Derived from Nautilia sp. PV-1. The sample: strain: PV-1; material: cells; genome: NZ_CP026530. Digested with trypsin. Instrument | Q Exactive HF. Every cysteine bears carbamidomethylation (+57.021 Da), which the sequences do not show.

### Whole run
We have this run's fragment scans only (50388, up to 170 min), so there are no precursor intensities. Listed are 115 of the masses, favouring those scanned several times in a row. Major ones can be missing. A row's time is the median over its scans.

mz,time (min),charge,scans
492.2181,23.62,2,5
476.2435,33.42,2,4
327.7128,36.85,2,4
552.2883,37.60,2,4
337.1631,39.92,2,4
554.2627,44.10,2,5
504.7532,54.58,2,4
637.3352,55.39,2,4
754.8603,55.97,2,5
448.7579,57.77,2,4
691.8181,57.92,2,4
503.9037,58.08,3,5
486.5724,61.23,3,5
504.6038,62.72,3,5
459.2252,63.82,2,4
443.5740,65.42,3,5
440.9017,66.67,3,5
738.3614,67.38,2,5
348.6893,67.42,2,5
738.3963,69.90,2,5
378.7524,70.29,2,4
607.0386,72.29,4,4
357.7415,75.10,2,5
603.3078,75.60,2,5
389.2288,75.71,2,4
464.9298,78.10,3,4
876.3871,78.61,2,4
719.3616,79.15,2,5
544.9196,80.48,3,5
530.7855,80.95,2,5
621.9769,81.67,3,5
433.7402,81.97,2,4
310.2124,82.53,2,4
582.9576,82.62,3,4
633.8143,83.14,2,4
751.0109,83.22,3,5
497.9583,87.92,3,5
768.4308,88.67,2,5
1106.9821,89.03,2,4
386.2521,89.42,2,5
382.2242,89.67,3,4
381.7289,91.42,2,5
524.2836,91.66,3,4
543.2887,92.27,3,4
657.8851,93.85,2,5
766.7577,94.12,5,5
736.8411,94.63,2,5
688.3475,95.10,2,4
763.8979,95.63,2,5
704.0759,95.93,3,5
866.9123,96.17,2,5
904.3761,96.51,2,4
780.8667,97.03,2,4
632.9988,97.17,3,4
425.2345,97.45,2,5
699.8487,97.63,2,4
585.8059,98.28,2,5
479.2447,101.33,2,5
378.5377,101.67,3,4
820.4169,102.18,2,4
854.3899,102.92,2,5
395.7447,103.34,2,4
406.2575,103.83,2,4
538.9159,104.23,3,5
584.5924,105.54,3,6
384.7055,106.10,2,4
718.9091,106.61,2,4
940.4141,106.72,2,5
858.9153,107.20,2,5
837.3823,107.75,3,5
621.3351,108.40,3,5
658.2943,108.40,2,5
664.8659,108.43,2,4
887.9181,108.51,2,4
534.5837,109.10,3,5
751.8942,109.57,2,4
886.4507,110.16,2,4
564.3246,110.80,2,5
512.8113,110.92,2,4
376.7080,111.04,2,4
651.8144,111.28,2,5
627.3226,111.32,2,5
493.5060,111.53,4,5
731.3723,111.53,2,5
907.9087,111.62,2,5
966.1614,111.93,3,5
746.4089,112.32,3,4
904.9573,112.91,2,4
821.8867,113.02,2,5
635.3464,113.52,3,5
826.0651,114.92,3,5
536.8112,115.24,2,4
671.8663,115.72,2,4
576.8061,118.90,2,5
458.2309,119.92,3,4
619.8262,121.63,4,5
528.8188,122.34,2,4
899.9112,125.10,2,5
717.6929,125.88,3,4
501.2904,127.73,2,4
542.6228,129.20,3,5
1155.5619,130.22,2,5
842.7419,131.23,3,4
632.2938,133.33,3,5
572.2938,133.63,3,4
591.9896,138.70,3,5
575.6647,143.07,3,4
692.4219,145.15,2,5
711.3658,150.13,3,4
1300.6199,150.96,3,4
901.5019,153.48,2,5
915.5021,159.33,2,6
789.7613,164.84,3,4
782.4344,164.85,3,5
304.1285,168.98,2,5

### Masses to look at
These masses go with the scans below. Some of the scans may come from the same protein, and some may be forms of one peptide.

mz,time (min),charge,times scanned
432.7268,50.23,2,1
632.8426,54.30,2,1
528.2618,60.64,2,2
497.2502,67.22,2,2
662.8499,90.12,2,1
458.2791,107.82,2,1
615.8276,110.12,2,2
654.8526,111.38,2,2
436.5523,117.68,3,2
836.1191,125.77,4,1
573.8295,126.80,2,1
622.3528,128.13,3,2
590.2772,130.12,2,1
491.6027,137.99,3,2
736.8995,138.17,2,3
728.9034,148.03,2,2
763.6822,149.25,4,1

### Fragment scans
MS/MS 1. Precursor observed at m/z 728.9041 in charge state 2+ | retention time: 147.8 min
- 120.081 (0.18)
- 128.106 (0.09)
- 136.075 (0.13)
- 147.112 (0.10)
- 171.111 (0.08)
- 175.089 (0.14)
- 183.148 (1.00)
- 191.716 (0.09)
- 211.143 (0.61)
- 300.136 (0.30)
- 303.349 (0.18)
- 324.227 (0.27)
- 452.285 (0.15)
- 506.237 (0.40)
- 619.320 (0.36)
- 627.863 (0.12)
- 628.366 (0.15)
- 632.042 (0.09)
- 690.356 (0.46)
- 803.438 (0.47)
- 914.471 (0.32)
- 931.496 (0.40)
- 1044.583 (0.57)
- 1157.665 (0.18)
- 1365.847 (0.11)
Match: MAPILQLALGNMGK, probability 99%
Protein: Formate dehydrogenase subunit A (NAMH_1307, B9L5R2, Nautilia profundicola)
Ions assigned:
183.148: internal PI-CO
211.143: internal PI
1044.583: y10
803.438: y8
690.356: y7
931.496: y9
506.237: y5
619.320: y6
914.471: y9-NH3
300.136: b3
324.227: internal PIL
1157.665: y11
452.285: internal PILQ
628.366: y12++ M+1
175.089: a2
627.863: y12++
147.112: y1
171.111: internal LG

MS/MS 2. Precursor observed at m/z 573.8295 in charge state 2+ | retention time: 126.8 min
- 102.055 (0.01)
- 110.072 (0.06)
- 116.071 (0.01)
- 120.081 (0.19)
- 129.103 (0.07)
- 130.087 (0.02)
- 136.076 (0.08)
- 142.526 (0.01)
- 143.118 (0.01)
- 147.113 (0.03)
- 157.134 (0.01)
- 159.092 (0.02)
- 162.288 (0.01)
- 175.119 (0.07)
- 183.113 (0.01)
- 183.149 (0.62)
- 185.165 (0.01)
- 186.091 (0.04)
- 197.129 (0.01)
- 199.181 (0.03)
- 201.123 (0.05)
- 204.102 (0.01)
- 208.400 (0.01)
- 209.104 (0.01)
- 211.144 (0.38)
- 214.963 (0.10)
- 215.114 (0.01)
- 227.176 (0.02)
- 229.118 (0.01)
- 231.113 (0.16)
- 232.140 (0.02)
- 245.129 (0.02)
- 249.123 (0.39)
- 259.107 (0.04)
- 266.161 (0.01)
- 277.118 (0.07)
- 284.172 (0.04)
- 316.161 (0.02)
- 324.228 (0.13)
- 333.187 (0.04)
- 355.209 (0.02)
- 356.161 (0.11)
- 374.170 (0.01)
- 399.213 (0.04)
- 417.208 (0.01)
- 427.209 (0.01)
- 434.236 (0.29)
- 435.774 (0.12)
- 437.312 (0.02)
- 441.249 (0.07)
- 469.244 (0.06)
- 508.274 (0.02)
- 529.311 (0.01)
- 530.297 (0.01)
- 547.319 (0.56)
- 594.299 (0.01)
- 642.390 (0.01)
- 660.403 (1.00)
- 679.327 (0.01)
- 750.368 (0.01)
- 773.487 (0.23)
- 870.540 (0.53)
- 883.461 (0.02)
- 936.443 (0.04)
Match: EFPIILTTGR, probability 99%
Protein: Formate dehydrogenase subunit A (NAMH_1307, B9L5R2, Nautilia profundicola)
Ions assigned:
660.403: y6
183.149: internal PI-CO
547.319: y5
870.540: y8
249.123: a2
211.144: internal PI
434.236: y4
773.487: y7
120.081: imm F
324.228: internal PII
435.774: y8++
356.161: b3-H2O
175.119: y1
277.118: b2
469.244: b4-H2O
259.107: b2-H2O
333.187: y3
199.181: internal II-CO
232.140: y2
437.312: internal PIIL
227.176: internal II
245.129: internal FP
316.161: y3-NH3
374.170: b3
215.114: y2-NH3
417.208: y4-NH3
642.390: y6-H2O
530.297: y5-NH3
529.311: y5-H2O
102.055: a1

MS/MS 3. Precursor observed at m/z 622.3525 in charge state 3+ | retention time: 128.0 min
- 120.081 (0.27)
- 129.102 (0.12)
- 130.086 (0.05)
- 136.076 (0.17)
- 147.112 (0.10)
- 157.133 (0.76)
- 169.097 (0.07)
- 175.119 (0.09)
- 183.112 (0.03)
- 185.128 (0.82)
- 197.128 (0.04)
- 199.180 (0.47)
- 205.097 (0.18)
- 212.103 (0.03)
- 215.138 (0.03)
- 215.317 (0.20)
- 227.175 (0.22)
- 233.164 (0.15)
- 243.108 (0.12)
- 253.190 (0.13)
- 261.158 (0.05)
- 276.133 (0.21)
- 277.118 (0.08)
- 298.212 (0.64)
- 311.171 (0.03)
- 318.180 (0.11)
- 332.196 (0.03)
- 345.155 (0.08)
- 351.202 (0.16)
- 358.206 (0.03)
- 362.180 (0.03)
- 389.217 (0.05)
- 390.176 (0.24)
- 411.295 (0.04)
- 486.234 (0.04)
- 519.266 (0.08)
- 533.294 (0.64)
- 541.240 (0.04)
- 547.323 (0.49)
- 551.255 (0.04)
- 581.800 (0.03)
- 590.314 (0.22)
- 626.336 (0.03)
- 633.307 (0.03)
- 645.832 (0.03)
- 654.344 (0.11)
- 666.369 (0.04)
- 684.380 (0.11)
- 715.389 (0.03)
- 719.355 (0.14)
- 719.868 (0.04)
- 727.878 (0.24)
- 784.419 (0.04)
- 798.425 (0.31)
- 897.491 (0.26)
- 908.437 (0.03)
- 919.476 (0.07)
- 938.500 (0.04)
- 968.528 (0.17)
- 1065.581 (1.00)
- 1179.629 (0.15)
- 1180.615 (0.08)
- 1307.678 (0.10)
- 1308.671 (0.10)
Match: AIIIFGANPAVNHPVGFK, probability 99%
Protein: Formate dehydrogenase subunit A (NAMH_1307, B9L5R2, Nautilia profundicola)
Ions assigned:
1065.581: y10
185.128: b2
157.133: a2
298.212: b3
533.294: y10++
547.323: y5
199.180: internal II-CO
798.425: y7
120.081: imm F
897.491: y8
390.176: internal FGAN
727.878: y14++
590.314: y11++
227.175: internal II
276.133: internal FGA
205.097: internal FG
968.528: y9
351.202: y3
233.164: internal IF-CO
1179.629: y11
129.102: y1-H2O
243.108: internal GAN
654.344: y13++
684.380: y6
318.180: internal IFG
1308.671: y13 M+1
147.112: y1
1307.678: y13
519.266: internal PAVNH
169.097: internal PA
261.158: internal IF
389.217: internal IFGA
130.086: y1-NH3
411.295: b4
197.128: internal PV
784.419: y15++
645.832: y13-NH3++
581.800: y11-NH3++
212.103: internal NP

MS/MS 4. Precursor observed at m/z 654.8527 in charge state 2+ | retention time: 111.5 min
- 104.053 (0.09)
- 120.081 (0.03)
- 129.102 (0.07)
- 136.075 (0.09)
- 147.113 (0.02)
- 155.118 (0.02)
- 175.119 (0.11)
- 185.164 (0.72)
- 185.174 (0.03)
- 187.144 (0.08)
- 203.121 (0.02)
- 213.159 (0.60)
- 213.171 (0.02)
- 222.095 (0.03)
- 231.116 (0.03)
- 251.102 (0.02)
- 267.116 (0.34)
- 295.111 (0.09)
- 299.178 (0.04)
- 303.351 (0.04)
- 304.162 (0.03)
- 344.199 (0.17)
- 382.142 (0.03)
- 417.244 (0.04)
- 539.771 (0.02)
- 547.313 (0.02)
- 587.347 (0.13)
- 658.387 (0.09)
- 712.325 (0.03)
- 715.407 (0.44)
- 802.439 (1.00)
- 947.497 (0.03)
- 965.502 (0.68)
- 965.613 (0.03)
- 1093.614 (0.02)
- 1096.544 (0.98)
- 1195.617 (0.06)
Match: LVMYSGAGIIER, probability 99%
Protein: Formate dehydrogenase subunit A (NAMH_1307, B9L5R2, Nautilia profundicola)
Ions assigned:
802.439: y8
1096.544: y10
185.164: a2
965.502: y9
213.159: b2
715.407: y7
267.116: internal MY-CO
344.199: b3
587.347: y5
175.119: y1
104.053: imm M
658.387: y6
136.075: imm Y
295.111: internal MY
1195.617: y11
417.244: y3
947.497: y9-H2O
382.142: internal MYS
231.116: internal VM
304.162: y2
203.121: internal VM-CO
539.771: y10-H2O++
251.102: internal YS

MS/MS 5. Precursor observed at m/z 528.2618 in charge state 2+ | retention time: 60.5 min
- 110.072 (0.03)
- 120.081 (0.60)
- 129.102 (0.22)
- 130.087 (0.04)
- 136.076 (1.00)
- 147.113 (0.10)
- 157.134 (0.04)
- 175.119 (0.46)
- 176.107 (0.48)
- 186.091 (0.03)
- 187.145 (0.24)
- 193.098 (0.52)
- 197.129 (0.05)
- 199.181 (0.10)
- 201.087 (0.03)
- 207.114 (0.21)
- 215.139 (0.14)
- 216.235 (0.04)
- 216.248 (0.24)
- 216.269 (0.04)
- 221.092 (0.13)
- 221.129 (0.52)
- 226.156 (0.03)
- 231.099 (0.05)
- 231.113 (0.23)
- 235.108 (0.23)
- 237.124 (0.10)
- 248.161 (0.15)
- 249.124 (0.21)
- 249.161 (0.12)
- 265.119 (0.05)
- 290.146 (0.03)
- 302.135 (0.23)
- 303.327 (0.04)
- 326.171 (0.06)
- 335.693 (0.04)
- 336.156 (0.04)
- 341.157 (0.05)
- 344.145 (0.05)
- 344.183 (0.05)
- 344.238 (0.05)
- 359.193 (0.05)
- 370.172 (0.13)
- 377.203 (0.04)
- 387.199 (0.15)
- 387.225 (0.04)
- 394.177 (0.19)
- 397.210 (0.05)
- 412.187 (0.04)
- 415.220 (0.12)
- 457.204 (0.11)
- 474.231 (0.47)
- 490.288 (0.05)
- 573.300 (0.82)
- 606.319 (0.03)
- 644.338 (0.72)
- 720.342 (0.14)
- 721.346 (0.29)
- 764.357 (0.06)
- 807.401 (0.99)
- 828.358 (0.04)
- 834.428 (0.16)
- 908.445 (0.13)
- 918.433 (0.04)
Match: FTYSVAPDR, probability 99%
Protein: Formate dehydrogenase subunit A (NAMH_1307, B9L5R2, Nautilia profundicola)
Ions assigned:
136.076: imm Y
807.401: y7
644.338: y6
120.081: imm F
221.129: a2
175.119: y1
231.113: b2-H2O
249.124: b2
394.177: b3-H2O
387.199: y3
370.172: y3-NH3
908.445: y8
237.124: internal TY-CO
265.119: internal TY
412.187: b3
290.146: y2

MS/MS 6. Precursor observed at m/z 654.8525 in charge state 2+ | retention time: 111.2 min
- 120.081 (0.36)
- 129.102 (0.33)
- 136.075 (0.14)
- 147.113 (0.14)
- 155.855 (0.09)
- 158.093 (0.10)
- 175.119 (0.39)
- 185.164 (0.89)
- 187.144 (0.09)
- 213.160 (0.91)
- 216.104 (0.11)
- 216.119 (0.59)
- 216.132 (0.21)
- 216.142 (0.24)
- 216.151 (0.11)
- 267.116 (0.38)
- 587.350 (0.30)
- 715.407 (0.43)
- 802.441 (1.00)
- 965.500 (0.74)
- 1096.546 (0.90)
Same precursor as scan 4 and at about the same time. Recurring here: scan 4's b2, y1, y5, y7, y8, y9 and y10.
Match: LVMYSGAGIIER, probability 99%
Protein: Formate dehydrogenase subunit A (NAMH_1307, B9L5R2, Nautilia profundicola)
Ions assigned:
802.441: y8
213.160: b2
1096.546: y10
185.164: a2
965.500: y9
715.407: y7
175.119: y1
587.350: y5
136.075: imm Y
158.093: y1-NH3

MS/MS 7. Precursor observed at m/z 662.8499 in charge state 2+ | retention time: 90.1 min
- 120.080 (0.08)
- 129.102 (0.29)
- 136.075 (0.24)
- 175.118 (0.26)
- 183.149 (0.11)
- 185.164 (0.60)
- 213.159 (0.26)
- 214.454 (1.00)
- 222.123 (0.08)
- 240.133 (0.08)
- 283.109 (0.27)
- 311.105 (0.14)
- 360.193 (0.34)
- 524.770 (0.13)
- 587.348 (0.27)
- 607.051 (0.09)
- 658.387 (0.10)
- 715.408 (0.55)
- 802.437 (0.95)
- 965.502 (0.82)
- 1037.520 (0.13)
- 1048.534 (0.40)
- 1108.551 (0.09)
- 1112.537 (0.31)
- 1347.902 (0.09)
Compared with scan 4, the neutral mass is about 15.99 Da heavier. Shared peaks include scan 4's b2, y1, y5, y6, y7, y8 and y9. Shifted by that mass: that scan's b3 to 360.193, y10 to 1112.537.
Match: LVM[Oxidation]YSGAGIIER, probability 99%
Protein: Formate dehydrogenase subunit A (NAMH_1307, B9L5R2, Nautilia profundicola)
Ions assigned:
802.437: y8
965.502: y9
185.164: a2
715.408: y7
1048.534: y10-CH4SO
360.193: b3
1112.537: y10
587.348: y5
283.109: internal M[Oxidation]Y-CO
175.118: y1
213.159: b2
136.075: imm Y
311.105: internal M[Oxidation]Y
658.387: y6

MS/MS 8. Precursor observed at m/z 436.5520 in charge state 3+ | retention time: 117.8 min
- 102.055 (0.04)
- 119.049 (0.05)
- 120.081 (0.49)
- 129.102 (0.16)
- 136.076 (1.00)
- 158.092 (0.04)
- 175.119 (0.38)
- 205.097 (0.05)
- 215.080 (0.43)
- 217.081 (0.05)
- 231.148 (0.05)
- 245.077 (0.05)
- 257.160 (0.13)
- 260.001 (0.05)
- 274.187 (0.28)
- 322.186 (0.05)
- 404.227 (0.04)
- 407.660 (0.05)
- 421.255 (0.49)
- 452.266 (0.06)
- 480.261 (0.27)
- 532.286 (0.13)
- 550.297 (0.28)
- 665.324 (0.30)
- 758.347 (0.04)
Match: KFGFYDEFVR, probability 99%
Protein: Formate dehydrogenase subunit A (NAMH_1307, B9L5R2, Nautilia profundicola)
Ions assigned:
136.076: imm Y
120.081: imm F
421.255: y3
175.119: y1
665.324: y5
550.297: y4
274.187: y2
480.261: b4
532.286: y4-H2O
257.160: y2-NH3
452.266: a4
205.097: internal FG
217.081: internal DE-CO
245.077: internal DE
404.227: y3-NH3
102.055: imm E
158.092: y1-NH3
758.347: b6

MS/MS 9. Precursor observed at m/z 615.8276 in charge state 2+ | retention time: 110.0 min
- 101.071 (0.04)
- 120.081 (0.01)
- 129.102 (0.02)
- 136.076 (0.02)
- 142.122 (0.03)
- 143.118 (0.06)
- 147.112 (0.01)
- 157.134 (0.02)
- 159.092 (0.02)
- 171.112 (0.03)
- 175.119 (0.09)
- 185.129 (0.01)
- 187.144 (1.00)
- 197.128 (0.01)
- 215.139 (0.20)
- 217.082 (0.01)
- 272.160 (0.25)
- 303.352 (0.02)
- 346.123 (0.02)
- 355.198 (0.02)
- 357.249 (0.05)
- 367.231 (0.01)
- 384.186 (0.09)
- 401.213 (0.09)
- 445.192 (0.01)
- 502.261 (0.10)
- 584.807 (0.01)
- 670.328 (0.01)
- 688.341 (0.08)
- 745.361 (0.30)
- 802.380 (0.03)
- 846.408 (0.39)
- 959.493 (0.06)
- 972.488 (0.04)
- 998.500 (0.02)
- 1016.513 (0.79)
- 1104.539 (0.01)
Match: TIGLTGWTPER, probability 99%
Protein: Formate dehydrogenase subunit A (NAMH_1307, B9L5R2, Nautilia profundicola)
Ions assigned:
187.144: a2
1016.513: y9
846.408: y7
745.361: y6
272.160: b3
215.139: b2
502.261: y4
401.213: y3
175.119: y1
384.186: y3-NH3
688.341: y5
959.493: y8
143.118: internal IG-CO
171.112: internal IG
998.500: y9-H2O
159.092: imm W
670.328: y5-H2O
197.128: b2-H2O
367.231: b4-H2O

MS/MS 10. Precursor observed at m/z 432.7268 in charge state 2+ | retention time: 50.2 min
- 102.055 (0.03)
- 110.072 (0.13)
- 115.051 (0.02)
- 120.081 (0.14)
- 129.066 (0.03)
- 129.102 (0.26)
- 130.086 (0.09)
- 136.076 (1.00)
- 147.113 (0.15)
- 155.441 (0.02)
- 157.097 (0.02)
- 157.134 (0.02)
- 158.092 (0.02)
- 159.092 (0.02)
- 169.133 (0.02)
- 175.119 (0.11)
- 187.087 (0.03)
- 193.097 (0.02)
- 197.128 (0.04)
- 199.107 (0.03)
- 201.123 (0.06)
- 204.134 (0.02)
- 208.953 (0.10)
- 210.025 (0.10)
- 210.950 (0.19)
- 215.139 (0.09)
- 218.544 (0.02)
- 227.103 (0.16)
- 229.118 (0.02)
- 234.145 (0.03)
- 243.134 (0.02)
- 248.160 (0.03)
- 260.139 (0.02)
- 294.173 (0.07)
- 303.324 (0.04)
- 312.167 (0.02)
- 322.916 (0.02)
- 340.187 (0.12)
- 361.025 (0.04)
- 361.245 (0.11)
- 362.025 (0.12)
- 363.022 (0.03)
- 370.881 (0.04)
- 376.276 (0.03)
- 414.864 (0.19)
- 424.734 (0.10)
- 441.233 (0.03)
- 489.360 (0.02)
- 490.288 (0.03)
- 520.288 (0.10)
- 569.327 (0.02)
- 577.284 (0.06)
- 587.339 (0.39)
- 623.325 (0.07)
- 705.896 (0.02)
Match: GGYPELTK, probability 95%
Protein: Formate dehydrogenase subunit A (NAMH_1307, B9L5R2, Nautilia profundicola)
Ions assigned:
136.076: imm Y
587.339: y5
129.102: y1-H2O
227.103: internal PE
147.113: y1
340.187: internal PEL
361.245: y3
215.139: internal LT
130.086: y1-NH3
294.173: y5++
197.128: internal LT-H2O
199.107: internal PE-CO
248.160: y2
102.055: imm E
490.288: y4
441.233: internal PELT
569.327: y5-H2O
243.134: internal EL
115.051: b2

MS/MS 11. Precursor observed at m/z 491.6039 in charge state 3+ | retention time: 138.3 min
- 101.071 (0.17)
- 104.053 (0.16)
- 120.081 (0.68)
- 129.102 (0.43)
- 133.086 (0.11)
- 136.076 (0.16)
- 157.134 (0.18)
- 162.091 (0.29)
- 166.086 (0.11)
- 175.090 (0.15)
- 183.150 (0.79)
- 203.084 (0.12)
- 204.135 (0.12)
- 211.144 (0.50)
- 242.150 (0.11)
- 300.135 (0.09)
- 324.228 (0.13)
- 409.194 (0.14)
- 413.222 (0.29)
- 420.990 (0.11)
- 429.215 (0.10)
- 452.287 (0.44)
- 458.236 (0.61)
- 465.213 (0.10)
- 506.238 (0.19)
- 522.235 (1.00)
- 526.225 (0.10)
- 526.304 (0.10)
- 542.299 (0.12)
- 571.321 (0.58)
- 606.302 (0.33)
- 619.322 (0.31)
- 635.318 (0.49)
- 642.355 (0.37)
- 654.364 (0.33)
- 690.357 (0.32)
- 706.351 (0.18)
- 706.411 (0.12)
Compared with scan 1, the neutral mass is about 16.00 Da heavier. Recurring here: that scan's b3. Shifted by that mass: that scan's y5 to 522.235, y6 to 635.318, y7 to 706.351.
Match: MAPILQLALGNM[Oxidation]GK, probability 99%
Protein: Formate dehydrogenase subunit A (NAMH_1307, B9L5R2, Nautilia profundicola)
Ions assigned:
522.235: y5
458.236: y5-CH4SO
571.321: y6-CH4SO
635.318: y6
452.287: internal PILQ
129.102: y1-H2O
642.355: y7-CH4SO
654.364: b6
413.222: b4
706.351: y7
101.071: imm Q
104.053: imm M
175.090: a2
324.228: internal PIL
203.084: b2
204.135: y2
242.150: internal ALG
465.213: y4
526.304: b5
300.135: b3

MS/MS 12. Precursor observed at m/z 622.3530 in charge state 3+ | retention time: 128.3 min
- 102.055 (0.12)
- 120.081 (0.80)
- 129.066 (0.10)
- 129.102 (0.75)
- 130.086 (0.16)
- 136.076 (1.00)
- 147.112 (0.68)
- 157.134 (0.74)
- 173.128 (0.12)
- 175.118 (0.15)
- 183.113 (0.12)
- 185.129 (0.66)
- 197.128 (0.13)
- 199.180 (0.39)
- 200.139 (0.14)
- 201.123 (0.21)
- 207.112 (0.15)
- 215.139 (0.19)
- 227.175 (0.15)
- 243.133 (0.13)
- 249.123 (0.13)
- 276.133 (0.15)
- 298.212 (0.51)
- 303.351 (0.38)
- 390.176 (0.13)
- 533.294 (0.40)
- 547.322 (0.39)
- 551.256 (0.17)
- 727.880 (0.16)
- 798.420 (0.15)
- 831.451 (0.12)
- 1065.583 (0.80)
The same precursor as scan 3 and at about the same time. The peaks in common include that scan's b2, b3, y1, y5, y7, y10, y10++ and y14++.
Match: AIIIFGANPAVNHPVGFK, probability 90%
Protein: Formate dehydrogenase subunit A (NAMH_1307, B9L5R2, Nautilia profundicola)
Ions assigned:
1065.583: y10
120.081: imm F
129.102: y1-H2O
157.134: a2
147.112: y1
185.129: b2
298.212: b3
533.294: y10++
199.180: internal II-CO
547.322: y5
727.880: y14++
130.086: y1-NH3
227.175: internal II
276.133: internal FGA
798.420: y7
197.128: internal PV
390.176: internal FGAN
129.066: internal GA

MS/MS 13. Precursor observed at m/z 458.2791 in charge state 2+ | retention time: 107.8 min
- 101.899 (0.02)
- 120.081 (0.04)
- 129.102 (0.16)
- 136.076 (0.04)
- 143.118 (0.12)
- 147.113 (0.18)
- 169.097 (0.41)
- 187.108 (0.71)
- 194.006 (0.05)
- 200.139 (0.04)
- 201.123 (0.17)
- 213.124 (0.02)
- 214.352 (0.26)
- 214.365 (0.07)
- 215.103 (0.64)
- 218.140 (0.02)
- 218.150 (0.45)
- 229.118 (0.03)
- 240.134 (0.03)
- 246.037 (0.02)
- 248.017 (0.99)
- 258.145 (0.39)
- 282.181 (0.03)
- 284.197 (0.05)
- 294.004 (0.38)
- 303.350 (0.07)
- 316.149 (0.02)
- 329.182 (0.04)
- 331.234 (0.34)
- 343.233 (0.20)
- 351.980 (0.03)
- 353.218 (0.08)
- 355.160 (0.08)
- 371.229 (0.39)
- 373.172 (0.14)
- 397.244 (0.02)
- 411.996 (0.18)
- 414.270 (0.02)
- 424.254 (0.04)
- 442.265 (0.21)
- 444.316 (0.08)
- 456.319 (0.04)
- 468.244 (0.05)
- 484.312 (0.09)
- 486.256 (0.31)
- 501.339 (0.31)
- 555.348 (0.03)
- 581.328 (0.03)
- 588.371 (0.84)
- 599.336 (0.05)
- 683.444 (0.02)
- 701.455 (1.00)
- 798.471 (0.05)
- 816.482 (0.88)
Match: VDLSGLIAK, probability 99%
Protein: Formate dehydrogenase subunit A (NAMH_1307, B9L5R2, Nautilia profundicola)
Ions assigned:
701.455: y7
816.482: y8
588.371: y6
187.108: a2
215.103: b2
218.150: y2
371.229: internal LSGL
258.145: internal LSG
331.234: y3
501.339: y5
147.113: y1
201.123: y2-NH3
129.102: y1-H2O
373.172: internal DLSG
484.312: y5-NH3
444.316: y4
284.197: internal GLI
798.471: y8-H2O
200.139: y2-H2O
229.118: internal DL
240.134: internal LSG-H2O
683.444: y7-H2O
316.149: internal DLS

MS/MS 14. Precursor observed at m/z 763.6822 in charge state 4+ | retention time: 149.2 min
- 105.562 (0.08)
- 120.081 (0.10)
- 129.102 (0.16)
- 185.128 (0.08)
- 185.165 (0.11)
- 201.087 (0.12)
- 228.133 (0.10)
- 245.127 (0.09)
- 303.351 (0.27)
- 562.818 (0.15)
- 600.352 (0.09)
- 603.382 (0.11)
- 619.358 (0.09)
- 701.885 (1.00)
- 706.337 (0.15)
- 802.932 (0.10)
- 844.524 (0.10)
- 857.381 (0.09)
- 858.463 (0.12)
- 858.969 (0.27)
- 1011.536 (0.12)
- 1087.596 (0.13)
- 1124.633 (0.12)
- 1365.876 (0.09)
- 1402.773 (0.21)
Match: VQQALDKLDLLVIAEPFANEAAVITNKK, probability 90%
Protein: Formate dehydrogenase subunit A (NAMH_1307, B9L5R2, Nautilia profundicola)
Ions assigned:
701.885: y13++
1402.773: y13
129.102: y1-H2O
562.818: b10++
1087.596: y10
1011.536: b9
858.463: y16++
201.087: internal AE
1124.633: b10
603.382: y5
844.524: y8
120.081: imm F
228.133: b2
245.127: internal PF
619.358: b11++
185.128: internal AL

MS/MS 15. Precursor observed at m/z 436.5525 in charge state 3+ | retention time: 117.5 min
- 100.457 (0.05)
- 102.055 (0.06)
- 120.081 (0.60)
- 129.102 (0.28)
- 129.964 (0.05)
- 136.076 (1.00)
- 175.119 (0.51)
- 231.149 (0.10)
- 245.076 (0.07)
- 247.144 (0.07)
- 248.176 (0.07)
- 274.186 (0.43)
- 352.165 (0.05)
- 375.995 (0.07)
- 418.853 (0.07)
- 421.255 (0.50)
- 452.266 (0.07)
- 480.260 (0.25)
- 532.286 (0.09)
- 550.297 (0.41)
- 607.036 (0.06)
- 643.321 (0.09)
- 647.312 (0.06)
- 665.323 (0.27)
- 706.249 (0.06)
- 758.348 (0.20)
The same precursor as scan 8 and at about the same time. Recurring here: scan 8's b4, b6, y1, y2, y3, y4 and y5.
Match: KFGFYDEFVR, probability 99%
Protein: Formate dehydrogenase subunit A (NAMH_1307, B9L5R2, Nautilia profundicola)
Ions assigned:
136.076: imm Y
120.081: imm F
175.119: y1
421.255: y3
274.186: y2
550.297: y4
665.323: y5
480.260: b4
758.348: b6
532.286: y4-H2O
643.321: b5
452.266: a4
248.176: a2
247.144: internal FV
245.076: internal DE
647.312: y5-H2O
102.055: imm E
352.165: internal FGF

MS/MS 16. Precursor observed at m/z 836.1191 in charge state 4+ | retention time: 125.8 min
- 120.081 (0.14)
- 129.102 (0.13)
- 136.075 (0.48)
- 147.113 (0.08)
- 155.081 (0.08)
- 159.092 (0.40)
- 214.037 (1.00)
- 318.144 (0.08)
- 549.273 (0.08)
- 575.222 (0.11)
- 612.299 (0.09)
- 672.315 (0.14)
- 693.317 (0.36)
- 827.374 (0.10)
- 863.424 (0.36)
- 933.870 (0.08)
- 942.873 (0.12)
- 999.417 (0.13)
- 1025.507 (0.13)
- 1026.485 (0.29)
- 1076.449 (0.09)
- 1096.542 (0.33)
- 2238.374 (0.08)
Match: GHDNVQGATDMCCLSHTLPGYYGLSEGSWK via the M+1 peak, probability 60%; alternatively another sequence or form, probability 40%
Protein: Formate dehydrogenase subunit A (NAMH_1307, B9L5R2, Nautilia profundicola), if the peptide is right
Ions assigned:
136.075: imm Y
159.092: imm W
693.317: y6
863.424: y8
1026.485: y9
672.315: y12++
999.417: b18++
129.102: y1-H2O
942.873: b17++
1076.449: b20++
318.144: internal PGY
147.113: y1
933.870: b17-H2O++
155.081: internal PG

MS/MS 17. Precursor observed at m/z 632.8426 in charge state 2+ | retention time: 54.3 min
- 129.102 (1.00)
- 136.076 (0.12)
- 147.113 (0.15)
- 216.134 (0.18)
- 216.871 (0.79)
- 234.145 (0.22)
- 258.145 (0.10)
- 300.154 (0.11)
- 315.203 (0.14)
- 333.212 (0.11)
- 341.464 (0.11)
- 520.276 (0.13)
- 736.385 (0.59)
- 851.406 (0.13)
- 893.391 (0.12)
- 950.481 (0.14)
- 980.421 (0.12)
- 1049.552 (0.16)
Match: SKVVDPLYESK, probability 99%
Protein: Formate dehydrogenase subunit A (NAMH_1307, B9L5R2, Nautilia profundicola)
Ions assigned:
129.102: y1-H2O
736.385: y6
234.145: y2
216.134: b2
1049.552: y9
147.113: y1
315.203: b3
950.481: y8
136.076: imm Y

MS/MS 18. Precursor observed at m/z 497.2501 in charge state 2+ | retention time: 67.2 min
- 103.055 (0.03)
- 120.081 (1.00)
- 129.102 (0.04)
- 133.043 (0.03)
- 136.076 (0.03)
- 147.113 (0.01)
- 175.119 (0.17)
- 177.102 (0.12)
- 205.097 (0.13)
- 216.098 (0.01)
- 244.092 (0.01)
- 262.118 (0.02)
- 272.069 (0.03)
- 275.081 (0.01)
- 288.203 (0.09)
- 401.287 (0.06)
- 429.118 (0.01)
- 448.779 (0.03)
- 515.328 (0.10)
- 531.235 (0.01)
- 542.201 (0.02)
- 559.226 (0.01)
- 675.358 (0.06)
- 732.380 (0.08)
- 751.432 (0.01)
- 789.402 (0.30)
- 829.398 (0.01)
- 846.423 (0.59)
Match: FGGGCNILR, probability 99%
Protein: Formate dehydrogenase subunit A (NAMH_1307, B9L5R2, Nautilia profundicola)
Ions assigned:
120.081: imm F
846.423: y8
789.402: y7
175.119: y1
205.097: b2
177.102: a2
515.328: y4
288.203: y2
732.380: y6
675.358: y5
401.287: y3
133.043: imm C(cam)
262.118: b3
275.081: internal CN
829.398: y8-NH3

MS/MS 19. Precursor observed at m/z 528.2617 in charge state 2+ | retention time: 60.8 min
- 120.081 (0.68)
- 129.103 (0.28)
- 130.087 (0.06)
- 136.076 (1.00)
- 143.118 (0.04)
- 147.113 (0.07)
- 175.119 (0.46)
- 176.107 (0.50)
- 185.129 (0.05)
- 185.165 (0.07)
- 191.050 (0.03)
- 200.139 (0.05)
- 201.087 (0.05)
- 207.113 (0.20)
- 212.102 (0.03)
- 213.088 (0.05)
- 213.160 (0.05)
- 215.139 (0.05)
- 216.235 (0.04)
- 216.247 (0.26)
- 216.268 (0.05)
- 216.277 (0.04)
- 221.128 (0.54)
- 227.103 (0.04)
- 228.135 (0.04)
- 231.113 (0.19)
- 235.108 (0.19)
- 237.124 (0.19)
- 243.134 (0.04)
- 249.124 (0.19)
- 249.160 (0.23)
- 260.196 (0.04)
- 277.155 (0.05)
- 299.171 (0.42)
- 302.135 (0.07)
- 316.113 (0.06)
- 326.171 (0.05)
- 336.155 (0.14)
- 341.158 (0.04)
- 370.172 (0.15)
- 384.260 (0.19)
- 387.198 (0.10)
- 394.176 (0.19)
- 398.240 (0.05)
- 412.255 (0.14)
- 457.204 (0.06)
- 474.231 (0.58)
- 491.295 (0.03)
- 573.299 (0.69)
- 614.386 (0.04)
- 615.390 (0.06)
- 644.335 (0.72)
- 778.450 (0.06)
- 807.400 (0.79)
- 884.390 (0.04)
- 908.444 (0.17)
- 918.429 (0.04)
The same precursor as scan 5 and at about the same time. Shared peaks include that scan's b2, y1, y3, y6, y7 and y8.
Match: FTYSVAPDR, probability 98%
Protein: Formate dehydrogenase subunit A (NAMH_1307, B9L5R2, Nautilia profundicola)
Ions assigned:
136.076: imm Y
807.400: y7
644.335: y6
120.081: imm F
221.128: a2
175.119: y1
249.124: b2
394.176: b3-H2O
231.113: b2-H2O
908.444: y8
370.172: y3-NH3
387.198: y3
213.088: internal PD

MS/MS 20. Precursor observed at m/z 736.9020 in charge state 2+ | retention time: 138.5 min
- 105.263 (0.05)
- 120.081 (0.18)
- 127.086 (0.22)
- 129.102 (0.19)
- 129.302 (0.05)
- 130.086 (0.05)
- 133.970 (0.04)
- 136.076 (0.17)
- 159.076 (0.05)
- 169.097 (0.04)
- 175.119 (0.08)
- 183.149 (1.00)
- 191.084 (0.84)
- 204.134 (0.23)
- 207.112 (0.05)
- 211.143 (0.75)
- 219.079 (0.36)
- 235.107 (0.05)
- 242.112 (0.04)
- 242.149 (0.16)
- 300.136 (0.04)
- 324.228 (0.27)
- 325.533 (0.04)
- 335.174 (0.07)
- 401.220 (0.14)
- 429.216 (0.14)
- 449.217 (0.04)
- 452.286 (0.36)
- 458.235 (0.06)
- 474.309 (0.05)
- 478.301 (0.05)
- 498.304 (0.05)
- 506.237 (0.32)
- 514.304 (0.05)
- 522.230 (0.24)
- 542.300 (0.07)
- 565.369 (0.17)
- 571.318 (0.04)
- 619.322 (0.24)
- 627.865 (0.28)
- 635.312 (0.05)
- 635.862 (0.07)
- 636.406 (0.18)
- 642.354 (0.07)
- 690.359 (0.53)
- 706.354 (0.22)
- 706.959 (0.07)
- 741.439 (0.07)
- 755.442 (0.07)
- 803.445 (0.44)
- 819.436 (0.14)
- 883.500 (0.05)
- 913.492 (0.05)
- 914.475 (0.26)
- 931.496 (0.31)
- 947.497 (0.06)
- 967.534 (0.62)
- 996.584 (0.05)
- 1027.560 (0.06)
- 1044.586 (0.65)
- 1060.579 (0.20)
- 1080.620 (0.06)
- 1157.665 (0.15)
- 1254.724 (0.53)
Against scan 1, the neutral mass is about 16.00 Da heavier. The peaks in common include that scan's y5, y6, y7, y8, y9, y10, y11 and y12++.
Match: M[Oxidation]APILQLALGNMGK, probability 99%
Protein: Formate dehydrogenase subunit A (NAMH_1307, B9L5R2, Nautilia profundicola)
Ions assigned:
183.149: internal PI-CO
191.084: a2
211.143: internal PI
1044.586: y10
1254.724: y12
690.359: y7
803.445: y8
219.079: b2
452.286: internal PILQ
506.237: y5
931.496: y9
627.865: y12++
324.228: internal PIL
914.475: y9-NH3
619.322: y6
204.134: y2
129.102: y1-H2O
636.406: internal PILQLA
565.369: internal PILQL
242.149: internal LQ
1157.665: y11
401.220: a4
429.216: b4
335.174: y3
542.300: b5
1027.560: y10-NH3
130.086: y1-NH3
514.304: a5
478.301: b5-CH4SO
449.217: y4
169.097: internal AP

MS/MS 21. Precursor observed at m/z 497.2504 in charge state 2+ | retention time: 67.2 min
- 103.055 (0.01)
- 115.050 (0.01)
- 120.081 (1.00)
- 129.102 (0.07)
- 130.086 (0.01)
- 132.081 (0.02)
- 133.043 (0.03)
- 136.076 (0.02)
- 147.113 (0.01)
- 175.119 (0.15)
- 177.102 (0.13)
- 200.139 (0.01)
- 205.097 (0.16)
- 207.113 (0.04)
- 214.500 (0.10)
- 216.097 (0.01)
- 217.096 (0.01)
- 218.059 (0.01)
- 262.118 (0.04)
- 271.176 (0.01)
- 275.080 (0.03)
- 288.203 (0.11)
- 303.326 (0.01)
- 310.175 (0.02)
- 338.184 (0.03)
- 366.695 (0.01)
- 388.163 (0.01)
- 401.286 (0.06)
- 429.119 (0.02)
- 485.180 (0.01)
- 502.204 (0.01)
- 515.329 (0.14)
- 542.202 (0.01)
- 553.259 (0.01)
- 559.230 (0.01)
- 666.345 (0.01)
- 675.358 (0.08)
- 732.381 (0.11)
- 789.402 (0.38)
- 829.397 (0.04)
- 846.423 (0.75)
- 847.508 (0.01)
Same precursor as scan 18 and at about the same time. The peaks in common include that scan's y1, y2, y3, y4, y5, y6, y7 and y8.
Match: FGGGCNILR, probability 99%
Protein: Formate dehydrogenase subunit A (NAMH_1307, B9L5R2, Nautilia profundicola)
Ions assigned:
120.081: imm F
846.423: y8
789.402: y7
205.097: b2
175.119: y1
515.329: y4
177.102: a2
732.381: y6
288.203: y2
675.358: y5
401.286: y3
262.118: b3
829.397: y8-NH3
275.080: internal CN
338.184: y5++
133.043: imm C(cam)
366.695: y6++
218.059: internal GC
271.176: y2-NH3
388.163: internal CNI
115.050: internal GG

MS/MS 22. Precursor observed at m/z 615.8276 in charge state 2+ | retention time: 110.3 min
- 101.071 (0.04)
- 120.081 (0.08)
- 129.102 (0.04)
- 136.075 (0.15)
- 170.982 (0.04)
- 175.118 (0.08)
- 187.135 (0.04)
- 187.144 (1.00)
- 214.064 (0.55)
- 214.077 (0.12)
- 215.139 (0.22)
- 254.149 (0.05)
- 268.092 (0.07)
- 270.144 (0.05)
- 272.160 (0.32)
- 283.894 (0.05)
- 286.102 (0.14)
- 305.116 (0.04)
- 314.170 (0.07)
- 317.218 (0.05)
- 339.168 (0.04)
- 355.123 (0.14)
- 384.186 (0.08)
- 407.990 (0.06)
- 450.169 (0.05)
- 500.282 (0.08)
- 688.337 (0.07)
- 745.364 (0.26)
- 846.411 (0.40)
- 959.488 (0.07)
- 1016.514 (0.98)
The same precursor as scan 9 and at about the same time. The peaks in common include scan 9's b2, b3, y1, y5, y6, y7, y8 and y9.
Match: TIGLTGWTPER, probability 99%
Protein: Formate dehydrogenase subunit A (NAMH_1307, B9L5R2, Nautilia profundicola)
Ions assigned:
187.144: a2
1016.514: y9
846.411: y7
272.160: b3
745.364: y6
215.139: b2
384.186: y3-NH3
175.118: y1
688.337: y5
959.488: y8
254.149: b3-H2O

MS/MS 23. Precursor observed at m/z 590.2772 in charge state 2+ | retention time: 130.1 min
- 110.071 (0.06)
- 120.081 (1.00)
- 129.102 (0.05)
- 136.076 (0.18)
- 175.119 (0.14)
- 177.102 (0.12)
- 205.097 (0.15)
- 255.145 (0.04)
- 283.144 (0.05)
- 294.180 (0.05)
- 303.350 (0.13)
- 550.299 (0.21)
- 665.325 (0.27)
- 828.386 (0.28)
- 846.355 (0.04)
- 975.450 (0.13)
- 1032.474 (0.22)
Compared with scan 8, the neutral mass is about 128.09 Da lighter. Shared peaks include scan 8's y1, y4 and y5.
Match: FGFYDEFVR, probability 99%
Protein: Formate dehydrogenase subunit A (NAMH_1307, B9L5R2, Nautilia profundicola)
Ions assigned:
120.081: imm F
828.386: y6
665.325: y5
1032.474: y8
550.299: y4
136.076: imm Y
205.097: b2
175.119: y1
975.450: y7
177.102: a2

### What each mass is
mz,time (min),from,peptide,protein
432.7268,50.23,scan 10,GGYPELTK,Formate dehydrogenase subunit A (B9L5R2)
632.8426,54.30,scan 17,SKVVDPLYESK,Formate dehydrogenase subunit A (B9L5R2)
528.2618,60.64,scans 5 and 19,FTYSVAPDR,Formate dehydrogenase subunit A (B9L5R2)
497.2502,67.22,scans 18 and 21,FGGGCNILR,Formate dehydrogenase subunit A (B9L5R2)
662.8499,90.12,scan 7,LVM[Oxidation]YSGAGIIER,Formate dehydrogenase subunit A (B9L5R2)
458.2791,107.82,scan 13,VDLSGLIAK,Formate dehydrogenase subunit A (B9L5R2)
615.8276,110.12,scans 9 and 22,TIGLTGWTPER,Formate dehydrogenase subunit A (B9L5R2)
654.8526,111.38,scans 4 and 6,LVMYSGAGIIER,Formate dehydrogenase subunit A (B9L5R2)
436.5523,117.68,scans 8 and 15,KFGFYDEFVR,Formate dehydrogenase subunit A (B9L5R2)
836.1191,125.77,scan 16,GHDNVQGATDMCCLSHTLPGYYGLSEGSWK via the M+1 peak (uncertain),"Formate dehydrogenase subunit A (B9L5R2), if the peptide is right"
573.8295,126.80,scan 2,EFPIILTTGR,Formate dehydrogenase subunit A (B9L5R2)
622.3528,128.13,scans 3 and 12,AIIIFGANPAVNHPVGFK,Formate dehydrogenase subunit A (B9L5R2)
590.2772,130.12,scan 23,FGFYDEFVR,Formate dehydrogenase subunit A (B9L5R2)
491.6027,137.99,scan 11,MAPILQLALGNM[Oxidation]GK,Formate dehydrogenase subunit A (B9L5R2)
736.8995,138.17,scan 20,M[Oxidation]APILQLALGNMGK,Formate dehydrogenase subunit A (B9L5R2)
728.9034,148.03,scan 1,MAPILQLALGNMGK,Formate dehydrogenase subunit A (B9L5R2)
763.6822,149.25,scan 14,VQQALDKLDLLVIAEPFANEAAVITNKK,Formate dehydrogenase subunit A (B9L5R2)

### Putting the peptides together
- Scans 1, 2, 3, 4, 5, 6, 7, 8, 9, 10, 11, 12, 13, 14, 15, 17, 18, 19, 20, 21, 22 and 23: 13 peptides of Formate dehydrogenase subunit A (NAMH_1307, B9L5R2, Nautilia profundicola). These scans cover residues 13-30, 156-178, 276-303, 332-342, 354-363, 397-407, 493-500, 525-533, 604-625 and 673-681 of its 741 residues. Scan 16 may belong here too.